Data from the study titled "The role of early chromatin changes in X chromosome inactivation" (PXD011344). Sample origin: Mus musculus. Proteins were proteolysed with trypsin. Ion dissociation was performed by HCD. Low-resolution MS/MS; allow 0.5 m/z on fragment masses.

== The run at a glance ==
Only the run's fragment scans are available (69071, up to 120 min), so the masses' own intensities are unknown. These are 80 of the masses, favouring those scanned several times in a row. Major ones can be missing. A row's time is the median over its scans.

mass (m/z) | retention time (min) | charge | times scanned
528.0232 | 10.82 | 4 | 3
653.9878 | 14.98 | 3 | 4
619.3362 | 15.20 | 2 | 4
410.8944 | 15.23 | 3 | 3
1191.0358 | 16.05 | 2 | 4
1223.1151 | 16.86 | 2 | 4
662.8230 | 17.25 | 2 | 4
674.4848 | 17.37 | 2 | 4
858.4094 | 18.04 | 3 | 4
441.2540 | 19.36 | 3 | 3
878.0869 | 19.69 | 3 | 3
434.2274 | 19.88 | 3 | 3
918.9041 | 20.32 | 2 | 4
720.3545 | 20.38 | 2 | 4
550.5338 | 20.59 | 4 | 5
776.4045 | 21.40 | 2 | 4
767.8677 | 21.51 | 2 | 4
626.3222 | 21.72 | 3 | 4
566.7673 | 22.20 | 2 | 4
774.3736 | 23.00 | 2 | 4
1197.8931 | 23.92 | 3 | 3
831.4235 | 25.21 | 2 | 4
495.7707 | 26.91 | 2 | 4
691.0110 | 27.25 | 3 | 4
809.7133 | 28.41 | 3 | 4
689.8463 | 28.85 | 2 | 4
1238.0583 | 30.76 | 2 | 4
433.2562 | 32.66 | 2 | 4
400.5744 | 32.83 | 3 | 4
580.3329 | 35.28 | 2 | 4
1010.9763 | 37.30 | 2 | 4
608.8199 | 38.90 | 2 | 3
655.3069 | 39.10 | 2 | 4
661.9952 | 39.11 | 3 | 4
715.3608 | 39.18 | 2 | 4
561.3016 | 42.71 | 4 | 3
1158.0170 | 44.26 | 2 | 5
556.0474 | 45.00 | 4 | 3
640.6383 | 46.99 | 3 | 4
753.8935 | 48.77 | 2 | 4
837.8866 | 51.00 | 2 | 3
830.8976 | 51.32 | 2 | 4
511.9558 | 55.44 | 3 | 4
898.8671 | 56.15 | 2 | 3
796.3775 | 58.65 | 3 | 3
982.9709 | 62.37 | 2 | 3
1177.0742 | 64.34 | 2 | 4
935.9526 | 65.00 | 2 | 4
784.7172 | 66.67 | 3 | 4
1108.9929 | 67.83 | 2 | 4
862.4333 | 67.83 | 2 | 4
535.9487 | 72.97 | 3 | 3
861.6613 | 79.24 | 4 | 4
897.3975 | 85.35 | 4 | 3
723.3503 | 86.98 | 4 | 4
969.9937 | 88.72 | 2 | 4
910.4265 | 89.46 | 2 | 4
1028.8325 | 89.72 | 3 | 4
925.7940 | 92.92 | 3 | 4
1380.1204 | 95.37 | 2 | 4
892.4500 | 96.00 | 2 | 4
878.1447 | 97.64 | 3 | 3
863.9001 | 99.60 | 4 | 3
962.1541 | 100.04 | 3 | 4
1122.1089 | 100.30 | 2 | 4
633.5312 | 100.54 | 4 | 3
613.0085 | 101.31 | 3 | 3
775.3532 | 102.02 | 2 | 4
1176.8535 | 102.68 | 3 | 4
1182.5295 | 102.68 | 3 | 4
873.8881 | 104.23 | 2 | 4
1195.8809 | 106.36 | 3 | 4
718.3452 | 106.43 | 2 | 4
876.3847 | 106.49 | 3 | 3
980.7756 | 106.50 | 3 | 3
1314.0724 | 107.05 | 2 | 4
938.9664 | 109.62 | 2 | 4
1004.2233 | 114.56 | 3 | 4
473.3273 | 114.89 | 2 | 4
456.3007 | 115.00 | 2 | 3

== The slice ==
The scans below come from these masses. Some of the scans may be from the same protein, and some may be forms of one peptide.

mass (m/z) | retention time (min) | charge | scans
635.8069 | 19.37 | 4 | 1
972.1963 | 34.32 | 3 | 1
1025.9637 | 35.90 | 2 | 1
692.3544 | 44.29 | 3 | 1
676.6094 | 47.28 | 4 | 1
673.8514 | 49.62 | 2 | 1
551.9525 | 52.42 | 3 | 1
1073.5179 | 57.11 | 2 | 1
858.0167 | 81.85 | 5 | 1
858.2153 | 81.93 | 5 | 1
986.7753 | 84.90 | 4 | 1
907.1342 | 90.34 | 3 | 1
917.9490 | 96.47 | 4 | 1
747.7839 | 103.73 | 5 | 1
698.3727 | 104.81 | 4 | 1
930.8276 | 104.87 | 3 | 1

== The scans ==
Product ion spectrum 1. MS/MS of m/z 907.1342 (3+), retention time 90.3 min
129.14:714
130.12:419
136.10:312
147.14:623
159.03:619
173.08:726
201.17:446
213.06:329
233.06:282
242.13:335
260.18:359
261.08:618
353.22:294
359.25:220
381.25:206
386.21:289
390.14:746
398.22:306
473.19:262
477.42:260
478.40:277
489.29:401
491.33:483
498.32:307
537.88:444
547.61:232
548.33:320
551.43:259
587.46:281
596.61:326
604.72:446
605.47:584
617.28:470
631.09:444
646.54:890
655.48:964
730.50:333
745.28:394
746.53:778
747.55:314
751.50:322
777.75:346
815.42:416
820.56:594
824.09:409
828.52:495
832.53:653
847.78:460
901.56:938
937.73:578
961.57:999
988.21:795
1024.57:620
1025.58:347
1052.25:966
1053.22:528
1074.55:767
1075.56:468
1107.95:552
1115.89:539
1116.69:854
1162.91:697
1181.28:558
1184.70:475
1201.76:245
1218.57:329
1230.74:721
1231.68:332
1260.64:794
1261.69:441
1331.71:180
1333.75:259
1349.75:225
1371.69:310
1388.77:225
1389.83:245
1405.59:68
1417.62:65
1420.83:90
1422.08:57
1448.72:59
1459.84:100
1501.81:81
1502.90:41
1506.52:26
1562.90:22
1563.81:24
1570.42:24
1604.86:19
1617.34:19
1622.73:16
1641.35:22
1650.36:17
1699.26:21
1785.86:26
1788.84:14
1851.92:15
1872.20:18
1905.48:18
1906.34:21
Ranked matches:
#1 MEEVQKEASSVLQWLESKEEVLK [99%]
Marked peaks: 961.57 = y8; 1052.25 = y18++ or b18++; 988.21 = y17++ or b17++; 1260.64 = y10; 1074.55 = y9; 390.14 = b3; 129.14 = y1-H2O; 832.53 = y7; 147.14 = y1; 159.03 = imm W; 261.08 = b2; 1181.28 = b20++; 617.28 = b5 or y5; 1075.56 = y9 13C; 631.09 = y10++; 537.88 = y9++; 1261.69 = y10 13C; 489.29 = b4; 260.18 = y2; 777.75 = y20+++; 730.50 = b13++; 1218.57 = b11; 751.50 = y12++; 233.06 = a2; 473.19 = b8++; 551.43 = b10-H2O++; 1389.83 = y11 13C; 1388.77 = y11; 359.25 = y3; 1331.71 = b12; 1459.84 = b13; 1501.81 = y12; 1502.90 = y12 13C

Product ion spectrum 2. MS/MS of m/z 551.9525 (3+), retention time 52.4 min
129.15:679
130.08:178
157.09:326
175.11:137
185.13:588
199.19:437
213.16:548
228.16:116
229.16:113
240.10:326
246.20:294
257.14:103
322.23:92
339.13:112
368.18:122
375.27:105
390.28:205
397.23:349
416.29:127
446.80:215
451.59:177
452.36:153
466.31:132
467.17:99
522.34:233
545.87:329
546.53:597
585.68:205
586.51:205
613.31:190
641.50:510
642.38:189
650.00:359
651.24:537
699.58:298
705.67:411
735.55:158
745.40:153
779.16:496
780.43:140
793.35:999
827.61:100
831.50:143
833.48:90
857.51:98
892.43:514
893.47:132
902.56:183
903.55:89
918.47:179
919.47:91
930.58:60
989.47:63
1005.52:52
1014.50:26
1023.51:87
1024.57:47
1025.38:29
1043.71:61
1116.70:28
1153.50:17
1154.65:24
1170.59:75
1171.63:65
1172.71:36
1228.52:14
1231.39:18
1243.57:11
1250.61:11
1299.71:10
Ranked matches:
#1 QQVQFMLKEFEAR [99%]
Marked peaks: 129.15 = b2++; 651.24 = y5; 892.43 = y7; 779.16 = y6; 650.00 = y10++; 545.87 = precursor-H2O+++; 157.09 = y1-H2O; 240.10 = b2-NH3; 699.58 = y11++; 246.20 = y2; 522.34 = y4; 446.80 = y7++; 585.68 = y9++; 390.28 = y6++; 613.31 = b5-H2O; 175.11 = y1; 466.31 = b4-H2O; 893.47 = y7 13C; 228.16 = y2-H2O; 339.13 = b3-NH3; 375.27 = y3; 257.14 = b2; 1023.51 = y8; 1170.59 = y9; 1171.63 = y9 13C; 1005.52 = y8-H2O; 1024.57 = y8 13C

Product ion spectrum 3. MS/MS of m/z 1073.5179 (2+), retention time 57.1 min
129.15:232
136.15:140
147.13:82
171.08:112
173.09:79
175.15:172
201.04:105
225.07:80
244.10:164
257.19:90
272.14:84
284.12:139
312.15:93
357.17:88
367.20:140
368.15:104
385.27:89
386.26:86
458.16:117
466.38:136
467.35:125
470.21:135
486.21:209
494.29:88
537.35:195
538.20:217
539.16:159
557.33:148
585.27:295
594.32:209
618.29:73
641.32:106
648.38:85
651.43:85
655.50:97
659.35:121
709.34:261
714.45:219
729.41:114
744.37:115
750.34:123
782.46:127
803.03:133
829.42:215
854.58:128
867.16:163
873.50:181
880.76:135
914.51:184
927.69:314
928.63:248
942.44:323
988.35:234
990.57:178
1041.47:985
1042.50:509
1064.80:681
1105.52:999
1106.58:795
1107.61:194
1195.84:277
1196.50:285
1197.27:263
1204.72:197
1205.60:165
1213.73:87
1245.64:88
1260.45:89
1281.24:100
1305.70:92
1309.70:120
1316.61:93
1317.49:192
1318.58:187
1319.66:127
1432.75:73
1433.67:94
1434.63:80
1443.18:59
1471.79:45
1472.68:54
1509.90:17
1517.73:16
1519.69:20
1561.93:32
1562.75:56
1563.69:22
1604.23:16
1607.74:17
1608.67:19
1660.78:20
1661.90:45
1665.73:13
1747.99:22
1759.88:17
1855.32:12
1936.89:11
Ranked matches:
#1 YQGHVEDLVPWIDECKSK [99%]
Marked peaks: 1105.52 = y9; 1041.47 = b9; 1106.58 = y9 13C; 1064.80 = precursor-H2O++; 1042.50 = b9 13C; 942.44 = b8; 927.69 = y16++; 585.27 = b5; 709.34 = y6; 129.15 = y1-H2O; 714.45 = b6; 829.42 = b7; 594.32 = y5; 486.21 = b4; 1204.72 = y10; 914.51 = a8; 990.57 = y8-H2O; 1205.60 = y10 13C; 557.33 = a5; 659.35 = y11++; 458.16 = a4; 147.13 = y1; 1432.75 = y12; 1561.93 = y13; 1660.78 = y14

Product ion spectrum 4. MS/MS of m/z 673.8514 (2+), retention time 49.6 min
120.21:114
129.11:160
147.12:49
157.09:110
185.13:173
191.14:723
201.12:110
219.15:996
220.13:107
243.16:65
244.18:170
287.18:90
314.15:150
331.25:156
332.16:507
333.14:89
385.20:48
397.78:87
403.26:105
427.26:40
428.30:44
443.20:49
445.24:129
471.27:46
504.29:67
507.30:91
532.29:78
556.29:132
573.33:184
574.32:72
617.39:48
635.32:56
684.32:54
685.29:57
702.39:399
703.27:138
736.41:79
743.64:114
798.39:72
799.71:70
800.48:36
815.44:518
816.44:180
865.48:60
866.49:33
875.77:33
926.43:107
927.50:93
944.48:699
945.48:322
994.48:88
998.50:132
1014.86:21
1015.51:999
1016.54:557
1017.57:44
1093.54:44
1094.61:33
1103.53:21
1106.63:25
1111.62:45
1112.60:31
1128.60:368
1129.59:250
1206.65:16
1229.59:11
Ranked matches:
#1 AFLAELEQNSPK [99%]
Marked peaks: 1015.51 = y9; 219.15 = b2; 191.14 = a2; 944.48 = y8; 815.44 = y7; 332.16 = b3; 702.39 = y6; 1128.60 = y10; 945.48 = y8 13C; 1129.59 = y10 13C; 573.33 = y5; 816.44 = y7 13C; 244.18 = y2; 129.11 = y1-H2O; 331.25 = y3; 314.15 = b3-H2O or y3-NH3; 703.27 = y6 13C; 998.50 = b9-H2O or y9-NH3; 556.29 = y5-NH3; 445.24 = y4; 120.21 = imm F; 201.12 = b2-H2O; 926.43 = y8-H2O; 403.26 = b4; 532.29 = b5; 574.32 = y5 13C; 798.39 = y7-NH3; 504.29 = a5; 685.29 = y6-NH3; 684.32 = y6-H2O; 147.12 = y1; 617.39 = a6; 385.20 = b4-H2O; 1111.62 = y10-NH3; 428.30 = y4-NH3; 427.26 = y4-H2O; 1112.60 = y10-NH3 13C; 1103.53 = b10

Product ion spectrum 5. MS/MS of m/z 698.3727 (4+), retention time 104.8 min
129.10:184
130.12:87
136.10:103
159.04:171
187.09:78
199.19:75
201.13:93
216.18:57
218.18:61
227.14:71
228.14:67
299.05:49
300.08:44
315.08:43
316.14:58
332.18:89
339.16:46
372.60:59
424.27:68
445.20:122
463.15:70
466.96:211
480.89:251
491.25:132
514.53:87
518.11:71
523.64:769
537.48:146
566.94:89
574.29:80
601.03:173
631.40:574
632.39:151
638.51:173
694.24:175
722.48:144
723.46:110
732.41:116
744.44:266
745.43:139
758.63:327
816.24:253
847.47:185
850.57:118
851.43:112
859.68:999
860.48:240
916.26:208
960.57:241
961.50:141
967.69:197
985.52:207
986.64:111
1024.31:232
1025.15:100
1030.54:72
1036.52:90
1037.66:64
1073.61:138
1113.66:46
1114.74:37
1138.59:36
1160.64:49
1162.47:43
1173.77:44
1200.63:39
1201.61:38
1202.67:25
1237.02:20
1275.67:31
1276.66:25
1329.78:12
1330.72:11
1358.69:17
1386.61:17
Ranked matches:
#1 [Gln->pyro-Glu]-QIEHLKDLISDWESKGALLGEINAK [99%]
Marked peaks: 859.68 = y16++; 631.40 = y6; 758.63 = y14++; 744.44 = y7; 816.24 = y15++; 480.89 = b8++; 960.57 = b8; 1024.31 = b18++; 916.26 = y17++; 985.52 = y10; 967.69 = b17++; 847.47 = b7; 129.10 = y1-H2O; 694.24 = precursor-H2O++++; 638.51 = b11++; 601.03 = y12++; 159.04 = imm W; 632.39 = y6 13C; 537.48 = b9++; 722.48 = b12-H2O++; 961.50 = b8 13C; 745.43 = y7 13C; 1073.61 = b9; 491.25 = b4; 445.20 = y4; 732.41 = b6; 986.64 = y10 13C; 201.13 = y2-NH3; 332.18 = y3; 574.29 = y5; 424.27 = b7++; 218.18 = y2; 316.14 = y6++; 1160.64 = b10; 1113.66 = y11; 1173.77 = b21++; 1200.63 = y12; 1201.61 = y12 13C; 1114.74 = y11 13C; 1275.67 = b11; 1276.66 = b11 13C; 1329.78 = y13; 1330.72 = y13 13C

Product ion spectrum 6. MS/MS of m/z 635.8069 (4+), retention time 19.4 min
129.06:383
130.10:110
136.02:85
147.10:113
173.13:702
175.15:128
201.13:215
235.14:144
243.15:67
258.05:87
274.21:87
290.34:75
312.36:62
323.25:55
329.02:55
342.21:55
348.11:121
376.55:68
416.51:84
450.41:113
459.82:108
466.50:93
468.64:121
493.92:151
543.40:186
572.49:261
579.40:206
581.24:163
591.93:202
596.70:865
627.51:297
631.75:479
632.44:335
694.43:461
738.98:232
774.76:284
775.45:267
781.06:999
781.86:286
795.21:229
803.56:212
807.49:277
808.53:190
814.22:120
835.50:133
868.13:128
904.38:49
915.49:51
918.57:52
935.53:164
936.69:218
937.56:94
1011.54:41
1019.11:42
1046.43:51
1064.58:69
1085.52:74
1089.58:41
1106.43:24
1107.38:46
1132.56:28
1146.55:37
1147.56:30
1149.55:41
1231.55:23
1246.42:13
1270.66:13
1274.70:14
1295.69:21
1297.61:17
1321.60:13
Ranked matches:
#1 TVQEREKDASTCQEQLDEFRK [99%]
Marked peaks: 781.06 = y19+++; 596.70 = y9++; 173.13 = a2; 694.43 = y5; 129.06 = y1-H2O; 807.49 = y6; 738.98 = b13++; 201.13 = b2; 803.56 = b14++; 579.40 = y4; 935.53 = y7; 493.92 = b8++; 835.50 = y14++; 450.41 = y3; 147.10 = y1; 466.50 = y11+++; 290.34 = y4++; 1064.58 = y8; 918.57 = y7-NH3; 1106.43 = y18++; 1295.69 = y10

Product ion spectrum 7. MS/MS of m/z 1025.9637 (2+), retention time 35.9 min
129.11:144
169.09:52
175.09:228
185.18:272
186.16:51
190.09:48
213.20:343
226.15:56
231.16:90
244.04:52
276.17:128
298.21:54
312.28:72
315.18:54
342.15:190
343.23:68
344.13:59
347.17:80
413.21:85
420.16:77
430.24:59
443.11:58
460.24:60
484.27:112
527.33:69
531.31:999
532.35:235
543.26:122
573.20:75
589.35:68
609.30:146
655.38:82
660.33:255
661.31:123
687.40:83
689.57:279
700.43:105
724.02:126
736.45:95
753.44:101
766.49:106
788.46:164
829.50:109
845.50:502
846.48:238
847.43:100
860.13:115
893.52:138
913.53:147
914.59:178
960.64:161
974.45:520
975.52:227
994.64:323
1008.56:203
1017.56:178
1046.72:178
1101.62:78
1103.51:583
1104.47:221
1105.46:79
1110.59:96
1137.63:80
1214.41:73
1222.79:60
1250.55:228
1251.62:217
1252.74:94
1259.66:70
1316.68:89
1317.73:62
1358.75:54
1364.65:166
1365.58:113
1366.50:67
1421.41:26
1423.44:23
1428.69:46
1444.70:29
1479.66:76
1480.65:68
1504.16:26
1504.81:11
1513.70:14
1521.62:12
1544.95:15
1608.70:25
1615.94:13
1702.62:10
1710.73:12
Ranked matches:
#1 VLETEN[Deamidated]NFEEGQEPSATR [85%]
Marked peaks: 531.31 = y5; 1103.51 = y10; 974.45 = y9; 845.50 = y8; 213.20 = b2; 185.18 = a2; 660.33 = y6; 846.48 = y8 13C; 532.35 = y5 13C; 1250.55 = y11; 175.09 = y1; 975.52 = y9 13C; 1104.47 = y10 13C; 1251.62 = y11 13C; 342.15 = b3; 1364.65 = y12; 788.46 = y7; 276.17 = y2; 661.31 = y6 13C; 543.26 = y10-H2O++; 1365.58 = y12 13C; 687.40 = b6; 347.17 = y3; 1479.66 = y13; 1480.65 = y13 13C; 443.11 = b4; 1608.70 = y14

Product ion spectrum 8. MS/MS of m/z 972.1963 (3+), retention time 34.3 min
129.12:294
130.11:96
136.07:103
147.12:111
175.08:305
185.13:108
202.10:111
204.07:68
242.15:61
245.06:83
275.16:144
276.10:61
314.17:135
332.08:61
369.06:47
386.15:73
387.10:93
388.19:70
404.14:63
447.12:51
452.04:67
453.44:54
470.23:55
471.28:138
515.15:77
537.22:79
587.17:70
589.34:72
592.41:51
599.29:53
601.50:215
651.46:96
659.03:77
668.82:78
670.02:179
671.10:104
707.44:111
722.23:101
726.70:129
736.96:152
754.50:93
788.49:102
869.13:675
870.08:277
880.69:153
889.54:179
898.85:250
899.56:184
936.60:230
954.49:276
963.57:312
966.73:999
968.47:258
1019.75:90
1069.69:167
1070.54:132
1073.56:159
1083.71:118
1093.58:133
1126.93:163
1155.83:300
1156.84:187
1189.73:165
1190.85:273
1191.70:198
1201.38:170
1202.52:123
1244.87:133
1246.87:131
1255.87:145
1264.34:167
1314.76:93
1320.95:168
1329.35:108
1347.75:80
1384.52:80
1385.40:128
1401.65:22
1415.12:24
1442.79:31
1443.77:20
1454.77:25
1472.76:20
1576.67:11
Ranked matches:
#1 LAELSQRFQQLQLQQQEKESNLKK [99%]
Marked peaks: 129.12 = y1-H2O; 601.50 = b10++; 1201.38 = y19++; 1320.95 = b22++; 1264.34 = b21++; 1073.56 = b9; 736.96 = y12++; 275.16 = y2; 314.17 = b3; 1244.87 = y20++; 147.12 = y1; 185.13 = b2; 722.23 = b12++; 1314.76 = b11; 537.22 = b9++; 589.34 = y5; 1442.79 = b12; 1454.77 = y12-H2O; 1401.65 = y23++; 1472.76 = y12; 1443.77 = b12 13C

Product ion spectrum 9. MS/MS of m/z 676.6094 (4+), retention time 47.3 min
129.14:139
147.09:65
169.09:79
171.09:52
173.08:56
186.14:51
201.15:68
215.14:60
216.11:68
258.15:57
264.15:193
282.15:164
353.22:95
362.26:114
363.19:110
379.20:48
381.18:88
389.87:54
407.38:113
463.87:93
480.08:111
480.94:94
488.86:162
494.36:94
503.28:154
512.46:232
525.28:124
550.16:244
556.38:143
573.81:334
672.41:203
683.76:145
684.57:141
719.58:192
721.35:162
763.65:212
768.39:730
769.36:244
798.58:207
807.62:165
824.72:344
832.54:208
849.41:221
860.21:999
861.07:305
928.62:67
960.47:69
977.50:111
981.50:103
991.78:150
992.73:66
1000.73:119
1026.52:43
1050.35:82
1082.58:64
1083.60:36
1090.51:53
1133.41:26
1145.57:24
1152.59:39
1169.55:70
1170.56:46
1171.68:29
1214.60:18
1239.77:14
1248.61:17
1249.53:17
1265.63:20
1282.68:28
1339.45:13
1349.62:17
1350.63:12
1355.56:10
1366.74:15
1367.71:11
Ranked matches:
#1 TRVAQKELEEAVTSALQQETEKSK [99%]
Marked peaks: 824.72 = y15++; 849.41 = y7; 832.54 = y7-NH3; 798.58 = b15-H2O++; 672.41 = precursor-H2O++++; 719.58 = b13-H2O++; 807.62 = b15++; 721.35 = y6; 556.38 = b5; 129.14 = y1-H2O; 362.26 = y3; 407.38 = b7++; 977.50 = y8; 463.87 = b8++; 960.47 = y8-NH3; 216.11 = y2-H2O; 147.09 = y1; 258.15 = b2; 1090.51 = y9; 1248.61 = y11; 1349.62 = y12; 1249.53 = y11 13C; 1350.63 = y12 13C

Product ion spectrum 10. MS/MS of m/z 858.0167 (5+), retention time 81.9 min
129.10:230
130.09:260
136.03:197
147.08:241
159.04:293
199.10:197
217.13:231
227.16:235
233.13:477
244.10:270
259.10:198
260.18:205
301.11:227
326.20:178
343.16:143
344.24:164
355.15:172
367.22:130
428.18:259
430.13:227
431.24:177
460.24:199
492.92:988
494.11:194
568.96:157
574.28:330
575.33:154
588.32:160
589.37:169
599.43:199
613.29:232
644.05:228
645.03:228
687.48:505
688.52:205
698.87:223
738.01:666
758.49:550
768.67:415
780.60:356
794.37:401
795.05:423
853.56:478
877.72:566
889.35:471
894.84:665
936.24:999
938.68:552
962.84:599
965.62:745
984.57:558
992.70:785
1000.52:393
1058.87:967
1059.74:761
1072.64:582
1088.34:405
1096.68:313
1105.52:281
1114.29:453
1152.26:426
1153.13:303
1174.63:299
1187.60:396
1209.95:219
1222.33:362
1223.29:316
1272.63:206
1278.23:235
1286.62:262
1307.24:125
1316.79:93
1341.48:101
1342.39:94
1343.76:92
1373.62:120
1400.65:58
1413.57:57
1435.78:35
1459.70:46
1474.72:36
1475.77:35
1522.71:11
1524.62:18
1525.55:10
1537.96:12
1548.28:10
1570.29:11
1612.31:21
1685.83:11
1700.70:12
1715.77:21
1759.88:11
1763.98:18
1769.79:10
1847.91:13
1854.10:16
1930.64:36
Ranked matches:
#1 FLQDHKEFENWLQQSENELDSMHKGGSSPEALNSLLK [99%]
Marked peaks: 936.24 = y18++; 492.92 = y9++; 992.70 = y19++; 738.01 = b11++; 962.84 = b23+++; 1072.64 = b27+++; 984.57 = y9; 758.49 = y7; 687.48 = y6; 233.13 = a2; 1114.29 = y21++; 1152.26 = b18++; 768.67 = b18+++; 794.37 = b12++; 1000.52 = y27+++; 1222.33 = y23++; 574.28 = y5; 1174.63 = b9; 159.04 = imm W; 1105.52 = y21-NH3++ or y21-H2O++; 1286.62 = y24++; 130.09 = y1-NH3; 147.08 = y1; 613.29 = a5; 129.10 = y1-H2O; 1272.63 = y13; 260.18 = y2; 688.52 = y6 13C; 460.24 = y4; 355.15 = y3-H2O; 344.24 = y6++; 575.33 = y5 13C; 1400.65 = y14; 1930.64 = b15; 1474.72 = b11; 1475.77 = b11 13C; 1715.77 = b13; 1612.31 = y29-H2O++

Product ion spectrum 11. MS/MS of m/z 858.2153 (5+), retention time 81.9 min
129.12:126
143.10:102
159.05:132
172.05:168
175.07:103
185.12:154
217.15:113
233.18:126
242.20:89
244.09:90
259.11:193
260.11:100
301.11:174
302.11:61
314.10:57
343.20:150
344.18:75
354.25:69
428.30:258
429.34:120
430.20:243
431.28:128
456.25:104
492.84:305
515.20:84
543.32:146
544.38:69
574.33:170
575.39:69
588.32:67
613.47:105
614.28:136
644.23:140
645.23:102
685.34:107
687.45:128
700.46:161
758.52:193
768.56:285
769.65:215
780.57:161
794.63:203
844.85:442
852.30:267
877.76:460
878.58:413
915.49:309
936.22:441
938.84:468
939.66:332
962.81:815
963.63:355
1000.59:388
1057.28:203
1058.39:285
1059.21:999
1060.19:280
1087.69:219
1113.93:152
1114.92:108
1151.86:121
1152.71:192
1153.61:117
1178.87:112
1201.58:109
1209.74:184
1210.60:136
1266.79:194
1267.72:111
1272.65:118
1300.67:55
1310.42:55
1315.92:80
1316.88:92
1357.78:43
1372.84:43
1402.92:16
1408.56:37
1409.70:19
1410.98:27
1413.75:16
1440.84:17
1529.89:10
Ranked matches:
#1 FLQDHKEFENWLQQSENELDSMHKGGSSPEALNSLLK selected as M+1 [45%]
#2 FLQ[Deamidated]DHKEFENWLQQSENELDSMHKGGSSPEALNSLLK [25%]
#3 FLQDHKEFEN[Deamidated]WLQQSENELDSMHKGGSSPEALNSLLK [5%]
Marked peaks (top candidate): 962.81 = b23+++; 844.85 = b20+++; 936.22 = y18++; 1000.59 = y27+++; 492.84 = y9++; 768.56 = b18+++; 1087.69 = b17++; 794.63 = b12++; 1057.28 = y20++; 758.52 = y7; 574.33 = y5; 1113.93 = y21++; 159.05 = imm W; 687.45 = y6; 233.18 = a2; 129.12 = y1-H2O; 1151.86 = b18++; 1272.65 = y13; 1178.87 = y22++; 242.20 = y2-H2O; 575.39 = y5 13C; 1300.67 = b21-H2O++

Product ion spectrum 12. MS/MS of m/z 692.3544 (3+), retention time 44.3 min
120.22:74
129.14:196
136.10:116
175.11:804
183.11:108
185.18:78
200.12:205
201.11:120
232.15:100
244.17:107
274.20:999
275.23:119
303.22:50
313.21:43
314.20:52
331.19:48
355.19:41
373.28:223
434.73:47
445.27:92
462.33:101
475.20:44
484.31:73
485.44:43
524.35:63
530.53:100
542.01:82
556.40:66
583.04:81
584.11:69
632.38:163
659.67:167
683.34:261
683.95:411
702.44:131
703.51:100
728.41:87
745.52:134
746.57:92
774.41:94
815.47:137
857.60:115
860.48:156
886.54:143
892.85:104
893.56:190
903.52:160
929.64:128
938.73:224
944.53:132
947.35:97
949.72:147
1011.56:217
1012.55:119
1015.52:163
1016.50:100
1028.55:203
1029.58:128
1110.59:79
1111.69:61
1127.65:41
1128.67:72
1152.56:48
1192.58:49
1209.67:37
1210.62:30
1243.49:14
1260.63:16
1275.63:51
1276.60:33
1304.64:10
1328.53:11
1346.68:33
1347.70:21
Relative to scan 4, this peptide measures about 728.35 Da heavier. Recurring here: that scan's y2, y3, y4, y6, y7, y8, y9 and y10. Moved by the same mass: scan 4's b2 to 947.35 (b9 here), b5 to 1260.63 (b12 here).
Ranked matches:
#1 AQAESNKAFLAELEQNSPK [99%]
Marked peaks: 938.73 = y17++; 200.12 = b2; 129.14 = y1-H2O; 1015.52 = y9; 815.47 = y7; 944.53 = y8; 702.44 = y6; 929.64 = y17-H2O++; 136.10 = b3++; 183.11 = b2-NH3; 244.17 = y2; 530.53 = y14+++ or b10++; 1016.50 = y9 13C; 947.35 = b9; 445.27 = y4; 1110.59 = y10-H2O; 120.22 = imm F; 1128.67 = y10; 1111.69 = y10-H2O 13C; 314.20 = y3-NH3; 1275.63 = y11; 331.19 = y3; 313.21 = y3-H2O; 1276.60 = y11 13C; 1346.68 = y12; 1347.70 = y12 13C; 1260.63 = b12

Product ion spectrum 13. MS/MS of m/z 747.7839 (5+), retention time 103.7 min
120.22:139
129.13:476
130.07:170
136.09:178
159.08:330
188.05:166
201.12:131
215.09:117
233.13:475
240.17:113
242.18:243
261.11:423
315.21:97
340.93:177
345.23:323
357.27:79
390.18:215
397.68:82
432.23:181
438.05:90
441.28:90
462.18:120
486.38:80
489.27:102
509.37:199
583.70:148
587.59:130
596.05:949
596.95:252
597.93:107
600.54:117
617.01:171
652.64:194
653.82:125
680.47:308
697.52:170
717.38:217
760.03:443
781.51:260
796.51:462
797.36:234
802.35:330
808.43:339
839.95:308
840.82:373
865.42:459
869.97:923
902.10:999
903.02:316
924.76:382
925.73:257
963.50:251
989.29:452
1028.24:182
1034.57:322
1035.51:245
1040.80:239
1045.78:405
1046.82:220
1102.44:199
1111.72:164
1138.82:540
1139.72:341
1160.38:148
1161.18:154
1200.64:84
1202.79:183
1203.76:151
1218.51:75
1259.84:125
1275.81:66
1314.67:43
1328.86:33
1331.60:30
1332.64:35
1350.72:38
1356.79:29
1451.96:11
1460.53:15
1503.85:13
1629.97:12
Compared with scan 1, the neutral mass is about 1015.50 Da heavier. Shared peaks include scan 1's b2, b3, b4, b11 and b12. Shifted by that mass, divided by the ion's charge: scan 1's y2 to 1275.81 (y12 here), y9++ to 1045.78 (y19++ here), y10++ to 1138.82 (y20++ here).
Ranked matches:
#1 MEEVQKEASSVLQWLESKEEVLKAMDATLSPTK [99%]
Marked peaks: 902.10 = y24+++; 1138.82 = y20++; 129.13 = y1-H2O; 233.13 = a2; 989.29 = y18++; 261.11 = b2; 1045.78 = y19++; 924.76 = y17++; 802.35 = y21+++; 159.08 = imm W; 345.23 = y3; 1034.57 = y10; 839.95 = y22+++; 963.50 = y9; 1035.51 = y10 13C; 717.38 = y7; 390.18 = b3; 1102.44 = b10-NH3; 1202.79 = y21++; 432.23 = y4; 617.01 = y17+++ or b5; 697.52 = y19+++; 489.27 = b4; 438.05 = b7++; 1200.64 = b11-H2O; 1218.51 = b11; 1275.81 = y12; 1314.67 = b12-NH3; 1331.60 = b12; 1356.79 = y13-H2O; 1503.85 = y14

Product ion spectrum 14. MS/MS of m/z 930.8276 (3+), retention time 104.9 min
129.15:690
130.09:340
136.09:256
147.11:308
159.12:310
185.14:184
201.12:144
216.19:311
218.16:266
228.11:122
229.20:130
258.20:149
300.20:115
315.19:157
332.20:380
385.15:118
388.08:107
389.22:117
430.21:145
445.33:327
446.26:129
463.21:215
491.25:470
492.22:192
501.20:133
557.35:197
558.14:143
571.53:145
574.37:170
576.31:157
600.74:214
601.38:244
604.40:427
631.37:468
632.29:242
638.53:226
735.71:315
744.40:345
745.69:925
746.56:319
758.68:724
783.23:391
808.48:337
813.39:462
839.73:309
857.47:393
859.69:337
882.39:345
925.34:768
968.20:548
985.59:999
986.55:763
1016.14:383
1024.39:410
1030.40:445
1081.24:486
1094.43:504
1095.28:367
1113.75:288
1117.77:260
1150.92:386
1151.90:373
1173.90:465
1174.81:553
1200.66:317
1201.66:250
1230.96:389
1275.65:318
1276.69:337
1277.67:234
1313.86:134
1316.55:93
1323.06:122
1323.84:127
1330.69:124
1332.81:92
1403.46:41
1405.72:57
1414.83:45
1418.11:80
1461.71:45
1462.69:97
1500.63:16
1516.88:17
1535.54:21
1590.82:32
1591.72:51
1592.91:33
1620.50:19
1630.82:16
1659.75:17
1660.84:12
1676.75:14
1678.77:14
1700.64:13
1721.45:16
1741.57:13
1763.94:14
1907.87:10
Same neutral mass as scan 5, at another charge and at about the same time. Recurring here: scan 5's y6, y7, y10, y11, y12, y12++, y14++ and y16++.
Ranked matches:
#1 [Gln->pyro-Glu]-QIEHLKDLISDWESKGALLGEINAK [99%]
Marked peaks: 985.59 = y10; 986.55 = y10 13C; 758.68 = y14++; 129.15 = y1-H2O; 1094.43 = y20++; 491.25 = b4; 631.37 = y6; 1173.90 = b21++; 813.39 = y22+++; 1030.40 = y19++; 604.40 = b5; 1024.39 = b18++; 857.47 = y8; 1150.92 = y21++; 332.20 = y3; 882.39 = b24+++; 744.40 = y7; 859.69 = y16++; 445.33 = y4; 1275.65 = b11; 1200.66 = y12; 159.12 = imm W; 839.73 = b14++; 147.11 = y1; 1113.75 = y11; 218.16 = y2; 1201.66 = y12 13C; 632.29 = y6 13C; 638.53 = b11++; 463.21 = a4; 600.74 = y12++; 557.35 = y5-NH3 or y11++; 492.22 = b4 13C; 574.37 = y5; 315.19 = y3-NH3; 576.31 = a5; 201.12 = y2-NH3; 1313.86 = b24-H2O++; 446.26 = y4 13C; 1323.06 = b24++; 1461.71 = b12; 1590.82 = b13; 1630.82 = y15

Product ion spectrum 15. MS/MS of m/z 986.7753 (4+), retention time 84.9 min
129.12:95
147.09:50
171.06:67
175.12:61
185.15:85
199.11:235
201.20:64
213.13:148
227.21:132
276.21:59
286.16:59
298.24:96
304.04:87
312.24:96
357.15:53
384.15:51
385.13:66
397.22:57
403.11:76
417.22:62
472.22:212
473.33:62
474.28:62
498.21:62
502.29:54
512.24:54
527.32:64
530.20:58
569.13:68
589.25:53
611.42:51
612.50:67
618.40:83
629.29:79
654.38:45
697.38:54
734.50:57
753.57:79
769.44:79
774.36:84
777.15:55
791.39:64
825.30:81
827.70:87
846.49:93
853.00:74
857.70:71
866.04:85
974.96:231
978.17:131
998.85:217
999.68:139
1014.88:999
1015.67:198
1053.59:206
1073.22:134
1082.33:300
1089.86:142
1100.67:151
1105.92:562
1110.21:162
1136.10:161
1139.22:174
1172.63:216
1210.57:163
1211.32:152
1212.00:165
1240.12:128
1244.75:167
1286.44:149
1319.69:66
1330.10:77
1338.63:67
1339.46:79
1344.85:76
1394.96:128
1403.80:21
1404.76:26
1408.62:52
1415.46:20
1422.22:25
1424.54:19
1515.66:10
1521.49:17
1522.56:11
Ranked matches:
#1 LLSDTVASDPGVLQQQLATTKQLQEELAEHQVPVEK selected as M+1 [85%]
#2 LLSDTVASDPGVLQQQLATTKQLQEELAEHQ[Deamidated]VPVEK [10%]
Deamidation and a 13C precursor both add about 1 Da.
Marked peaks (top candidate): 1014.88 = y27+++; 1105.92 = y30+++; 1082.33 = y29+++ or b30+++; 199.11 = a2; 1172.63 = y32+++; 472.22 = y4; 1210.57 = y21++; 1089.86 = y19++; 227.21 = b2; 1394.96 = y24++; 129.12 = y1-H2O; 825.30 = y14++; 629.29 = b6; 769.44 = b8-H2O; 473.33 = y4 13C; 276.21 = y2; 530.20 = b5; 512.24 = b5-H2O; 502.29 = a5; 357.15 = y3-H2O; 611.42 = b6-H2O; 147.09 = y1

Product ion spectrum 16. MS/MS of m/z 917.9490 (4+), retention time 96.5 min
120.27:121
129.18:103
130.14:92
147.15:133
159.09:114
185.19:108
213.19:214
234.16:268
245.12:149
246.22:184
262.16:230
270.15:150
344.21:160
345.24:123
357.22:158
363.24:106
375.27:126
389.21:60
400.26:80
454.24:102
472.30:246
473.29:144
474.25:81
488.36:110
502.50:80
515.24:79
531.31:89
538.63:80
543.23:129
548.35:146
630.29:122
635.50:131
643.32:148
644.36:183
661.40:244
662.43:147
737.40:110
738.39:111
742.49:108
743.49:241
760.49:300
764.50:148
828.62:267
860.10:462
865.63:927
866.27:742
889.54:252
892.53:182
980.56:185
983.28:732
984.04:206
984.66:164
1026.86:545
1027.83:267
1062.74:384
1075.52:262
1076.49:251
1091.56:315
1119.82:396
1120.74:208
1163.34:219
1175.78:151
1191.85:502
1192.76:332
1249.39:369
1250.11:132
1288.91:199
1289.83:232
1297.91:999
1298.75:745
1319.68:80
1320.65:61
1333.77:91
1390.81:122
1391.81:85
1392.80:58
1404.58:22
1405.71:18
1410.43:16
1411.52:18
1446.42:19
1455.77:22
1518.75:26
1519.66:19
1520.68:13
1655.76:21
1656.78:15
Ranked matches:
#1 NFTQGLVEDAPDGSDASPLVHQAEVAQQEFLEVK [99%]
Marked peaks: 1297.91 = y24++; 865.63 = y24+++; 983.28 = y17++; 1026.86 = y18++; 1191.85 = y22++; 1119.82 = y20++; 1249.39 = y23++; 1091.56 = y9; 760.49 = b7; 234.16 = a2; 828.62 = y14++; 1075.52 = b10; 889.54 = b8; 661.40 = b6; 743.49 = b7-NH3; 1289.83 = b25++; 262.16 = b2; 1163.34 = y21++; 246.22 = y2; 644.36 = b6-NH3 or b12++; 892.53 = y7; 357.22 = y3-H2O; 1175.78 = b23++; 245.12 = b2-NH3; 643.32 = b6-H2O; 764.50 = y6; 548.35 = b5; 147.15 = y1; 635.50 = y5; 375.27 = y3; 1390.81 = y12; 120.27 = imm F; 488.36 = y4; 742.49 = b7-H2O; 363.24 = b3; 129.18 = y1-H2O; 531.31 = b5-NH3; 1391.81 = y12 13C; 1319.68 = y11; 1320.65 = y11 13C; 1655.76 = y14; 1656.78 = y14 13C

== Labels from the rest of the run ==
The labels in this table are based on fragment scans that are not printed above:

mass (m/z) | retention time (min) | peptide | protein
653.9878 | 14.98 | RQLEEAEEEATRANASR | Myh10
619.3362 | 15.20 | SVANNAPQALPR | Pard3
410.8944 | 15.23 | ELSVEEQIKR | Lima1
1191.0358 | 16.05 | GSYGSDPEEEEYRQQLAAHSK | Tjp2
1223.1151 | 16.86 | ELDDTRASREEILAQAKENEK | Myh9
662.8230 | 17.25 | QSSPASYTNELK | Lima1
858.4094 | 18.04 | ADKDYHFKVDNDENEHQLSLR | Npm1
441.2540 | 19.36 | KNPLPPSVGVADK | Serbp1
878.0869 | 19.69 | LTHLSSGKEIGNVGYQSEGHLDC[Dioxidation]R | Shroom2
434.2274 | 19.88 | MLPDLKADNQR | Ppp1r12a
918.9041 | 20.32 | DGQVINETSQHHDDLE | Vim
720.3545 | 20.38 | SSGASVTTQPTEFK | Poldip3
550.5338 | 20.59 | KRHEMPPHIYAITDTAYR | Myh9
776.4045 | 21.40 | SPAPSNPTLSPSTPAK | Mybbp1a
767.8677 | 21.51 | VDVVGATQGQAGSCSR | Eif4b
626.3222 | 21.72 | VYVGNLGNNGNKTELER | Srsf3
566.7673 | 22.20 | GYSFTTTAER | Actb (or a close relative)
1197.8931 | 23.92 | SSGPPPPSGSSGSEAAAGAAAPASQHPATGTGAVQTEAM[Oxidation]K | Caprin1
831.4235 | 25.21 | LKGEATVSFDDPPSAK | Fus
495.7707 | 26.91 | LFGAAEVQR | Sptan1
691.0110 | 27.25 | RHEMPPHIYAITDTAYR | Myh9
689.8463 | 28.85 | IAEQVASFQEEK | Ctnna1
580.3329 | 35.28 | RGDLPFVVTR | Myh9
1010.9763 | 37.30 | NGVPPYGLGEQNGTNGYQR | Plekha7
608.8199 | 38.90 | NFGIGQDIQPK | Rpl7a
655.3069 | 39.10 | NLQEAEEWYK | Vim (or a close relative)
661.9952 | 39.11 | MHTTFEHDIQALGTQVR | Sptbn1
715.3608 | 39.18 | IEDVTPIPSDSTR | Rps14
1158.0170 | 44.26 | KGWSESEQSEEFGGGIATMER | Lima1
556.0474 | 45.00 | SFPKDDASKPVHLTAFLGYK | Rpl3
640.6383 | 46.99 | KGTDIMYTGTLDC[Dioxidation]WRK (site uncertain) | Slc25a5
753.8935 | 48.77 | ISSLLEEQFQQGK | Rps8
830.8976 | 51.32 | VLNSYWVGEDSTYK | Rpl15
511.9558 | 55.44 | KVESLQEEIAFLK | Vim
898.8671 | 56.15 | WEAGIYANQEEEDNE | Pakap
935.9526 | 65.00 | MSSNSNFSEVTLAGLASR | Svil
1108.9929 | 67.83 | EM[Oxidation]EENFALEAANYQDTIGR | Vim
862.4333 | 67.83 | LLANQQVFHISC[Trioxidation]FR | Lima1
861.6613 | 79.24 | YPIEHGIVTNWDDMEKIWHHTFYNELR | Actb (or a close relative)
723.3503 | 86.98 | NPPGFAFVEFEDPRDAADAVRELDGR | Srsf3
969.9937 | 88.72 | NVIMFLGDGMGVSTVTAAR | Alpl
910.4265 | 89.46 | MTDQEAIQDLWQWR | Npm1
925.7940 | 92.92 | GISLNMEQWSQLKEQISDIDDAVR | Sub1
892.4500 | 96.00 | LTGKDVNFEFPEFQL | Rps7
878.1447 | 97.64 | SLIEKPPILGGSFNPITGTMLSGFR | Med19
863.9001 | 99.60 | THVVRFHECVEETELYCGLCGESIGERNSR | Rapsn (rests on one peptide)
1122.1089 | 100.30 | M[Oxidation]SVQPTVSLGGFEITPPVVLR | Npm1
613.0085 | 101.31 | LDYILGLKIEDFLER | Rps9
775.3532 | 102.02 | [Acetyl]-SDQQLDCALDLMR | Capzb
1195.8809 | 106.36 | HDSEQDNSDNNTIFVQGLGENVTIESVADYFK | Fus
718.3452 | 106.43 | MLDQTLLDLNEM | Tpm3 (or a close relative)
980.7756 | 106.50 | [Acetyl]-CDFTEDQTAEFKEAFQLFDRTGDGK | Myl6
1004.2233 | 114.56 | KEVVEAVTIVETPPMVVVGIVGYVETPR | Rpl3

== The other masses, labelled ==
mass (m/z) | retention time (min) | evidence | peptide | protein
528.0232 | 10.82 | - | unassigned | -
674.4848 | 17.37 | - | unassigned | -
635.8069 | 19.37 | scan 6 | TVQEREKDASTCQEQLDEFRK | Macf1
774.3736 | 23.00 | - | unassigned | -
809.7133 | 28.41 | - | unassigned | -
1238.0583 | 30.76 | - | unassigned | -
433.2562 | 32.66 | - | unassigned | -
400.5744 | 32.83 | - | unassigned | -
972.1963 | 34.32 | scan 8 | LAELSQRFQQLQLQQQEKESNLKK | Macf1
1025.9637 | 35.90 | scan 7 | VLETEN[Deamidated]NFEEGQEPSATR | Macf1
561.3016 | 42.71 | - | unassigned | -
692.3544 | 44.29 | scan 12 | AQAESNKAFLAELEQNSPK | Macf1
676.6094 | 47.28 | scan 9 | TRVAQKELEEAVTSALQQETEKSK | Macf1
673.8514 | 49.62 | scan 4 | AFLAELEQNSPK | Macf1
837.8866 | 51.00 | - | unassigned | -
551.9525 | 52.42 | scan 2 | QQVQFMLKEFEAR | Macf1
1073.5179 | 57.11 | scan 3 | YQGHVEDLVPWIDECKSK | Macf1
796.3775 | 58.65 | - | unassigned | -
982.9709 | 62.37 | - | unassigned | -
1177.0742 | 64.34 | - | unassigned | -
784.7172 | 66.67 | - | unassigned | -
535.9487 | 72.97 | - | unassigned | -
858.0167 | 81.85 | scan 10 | FLQDHKEFENWLQQSENELDSMHKGGSSPEALNSLLK | Macf1
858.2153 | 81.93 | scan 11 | FLQDHKEFENWLQQSENELDSMHKGGSSPEALNSLLK selected as M+1 (only a guess) | Macf1, if the peptide is right
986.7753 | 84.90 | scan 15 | LLSDTVASDPGVLQQQLATTKQLQEELAEHQVPVEK selected as M+1 | Macf1
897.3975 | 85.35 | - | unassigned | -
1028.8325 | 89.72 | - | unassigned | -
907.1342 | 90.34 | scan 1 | MEEVQKEASSVLQWLESKEEVLK | Macf1
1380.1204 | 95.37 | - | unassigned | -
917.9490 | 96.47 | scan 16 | NFTQGLVEDAPDGSDASPLVHQAEVAQQEFLEVK | Macf1
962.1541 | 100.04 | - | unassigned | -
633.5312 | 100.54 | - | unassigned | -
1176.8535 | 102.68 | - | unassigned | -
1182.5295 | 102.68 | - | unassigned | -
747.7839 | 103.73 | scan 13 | MEEVQKEASSVLQWLESKEEVLKAMDATLSPTK | Macf1
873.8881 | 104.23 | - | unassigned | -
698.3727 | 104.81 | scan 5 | [Gln->pyro-Glu]-QIEHLKDLISDWESKGALLGEINAK | Macf1
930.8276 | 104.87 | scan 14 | [Gln->pyro-Glu]-QIEHLKDLISDWESKGALLGEINAK | Macf1
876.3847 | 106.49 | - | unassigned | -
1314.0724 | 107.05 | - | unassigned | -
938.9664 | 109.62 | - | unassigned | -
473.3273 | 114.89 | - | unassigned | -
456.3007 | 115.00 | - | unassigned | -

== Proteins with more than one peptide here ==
- Scans 1, 2, 3, 4, 5, 6, 7, 8, 9, 10, 12, 13, 14, 15 and 16: 14 peptides of Microtubule-actin cross-linking factor 1, isoforms 1/2/3/4 (Macf1, Q9QXZ0). These scans cover residues 3678-3701, 3849-3885, 3911-3928, 3987-4022, 4157-4180, 4276-4296, 4327-4351, 4429-4461, 4467-4485, 4577-4589, 4872-4889 and 5035-5068 of its 7354 residues. Scan 11 may belong here too.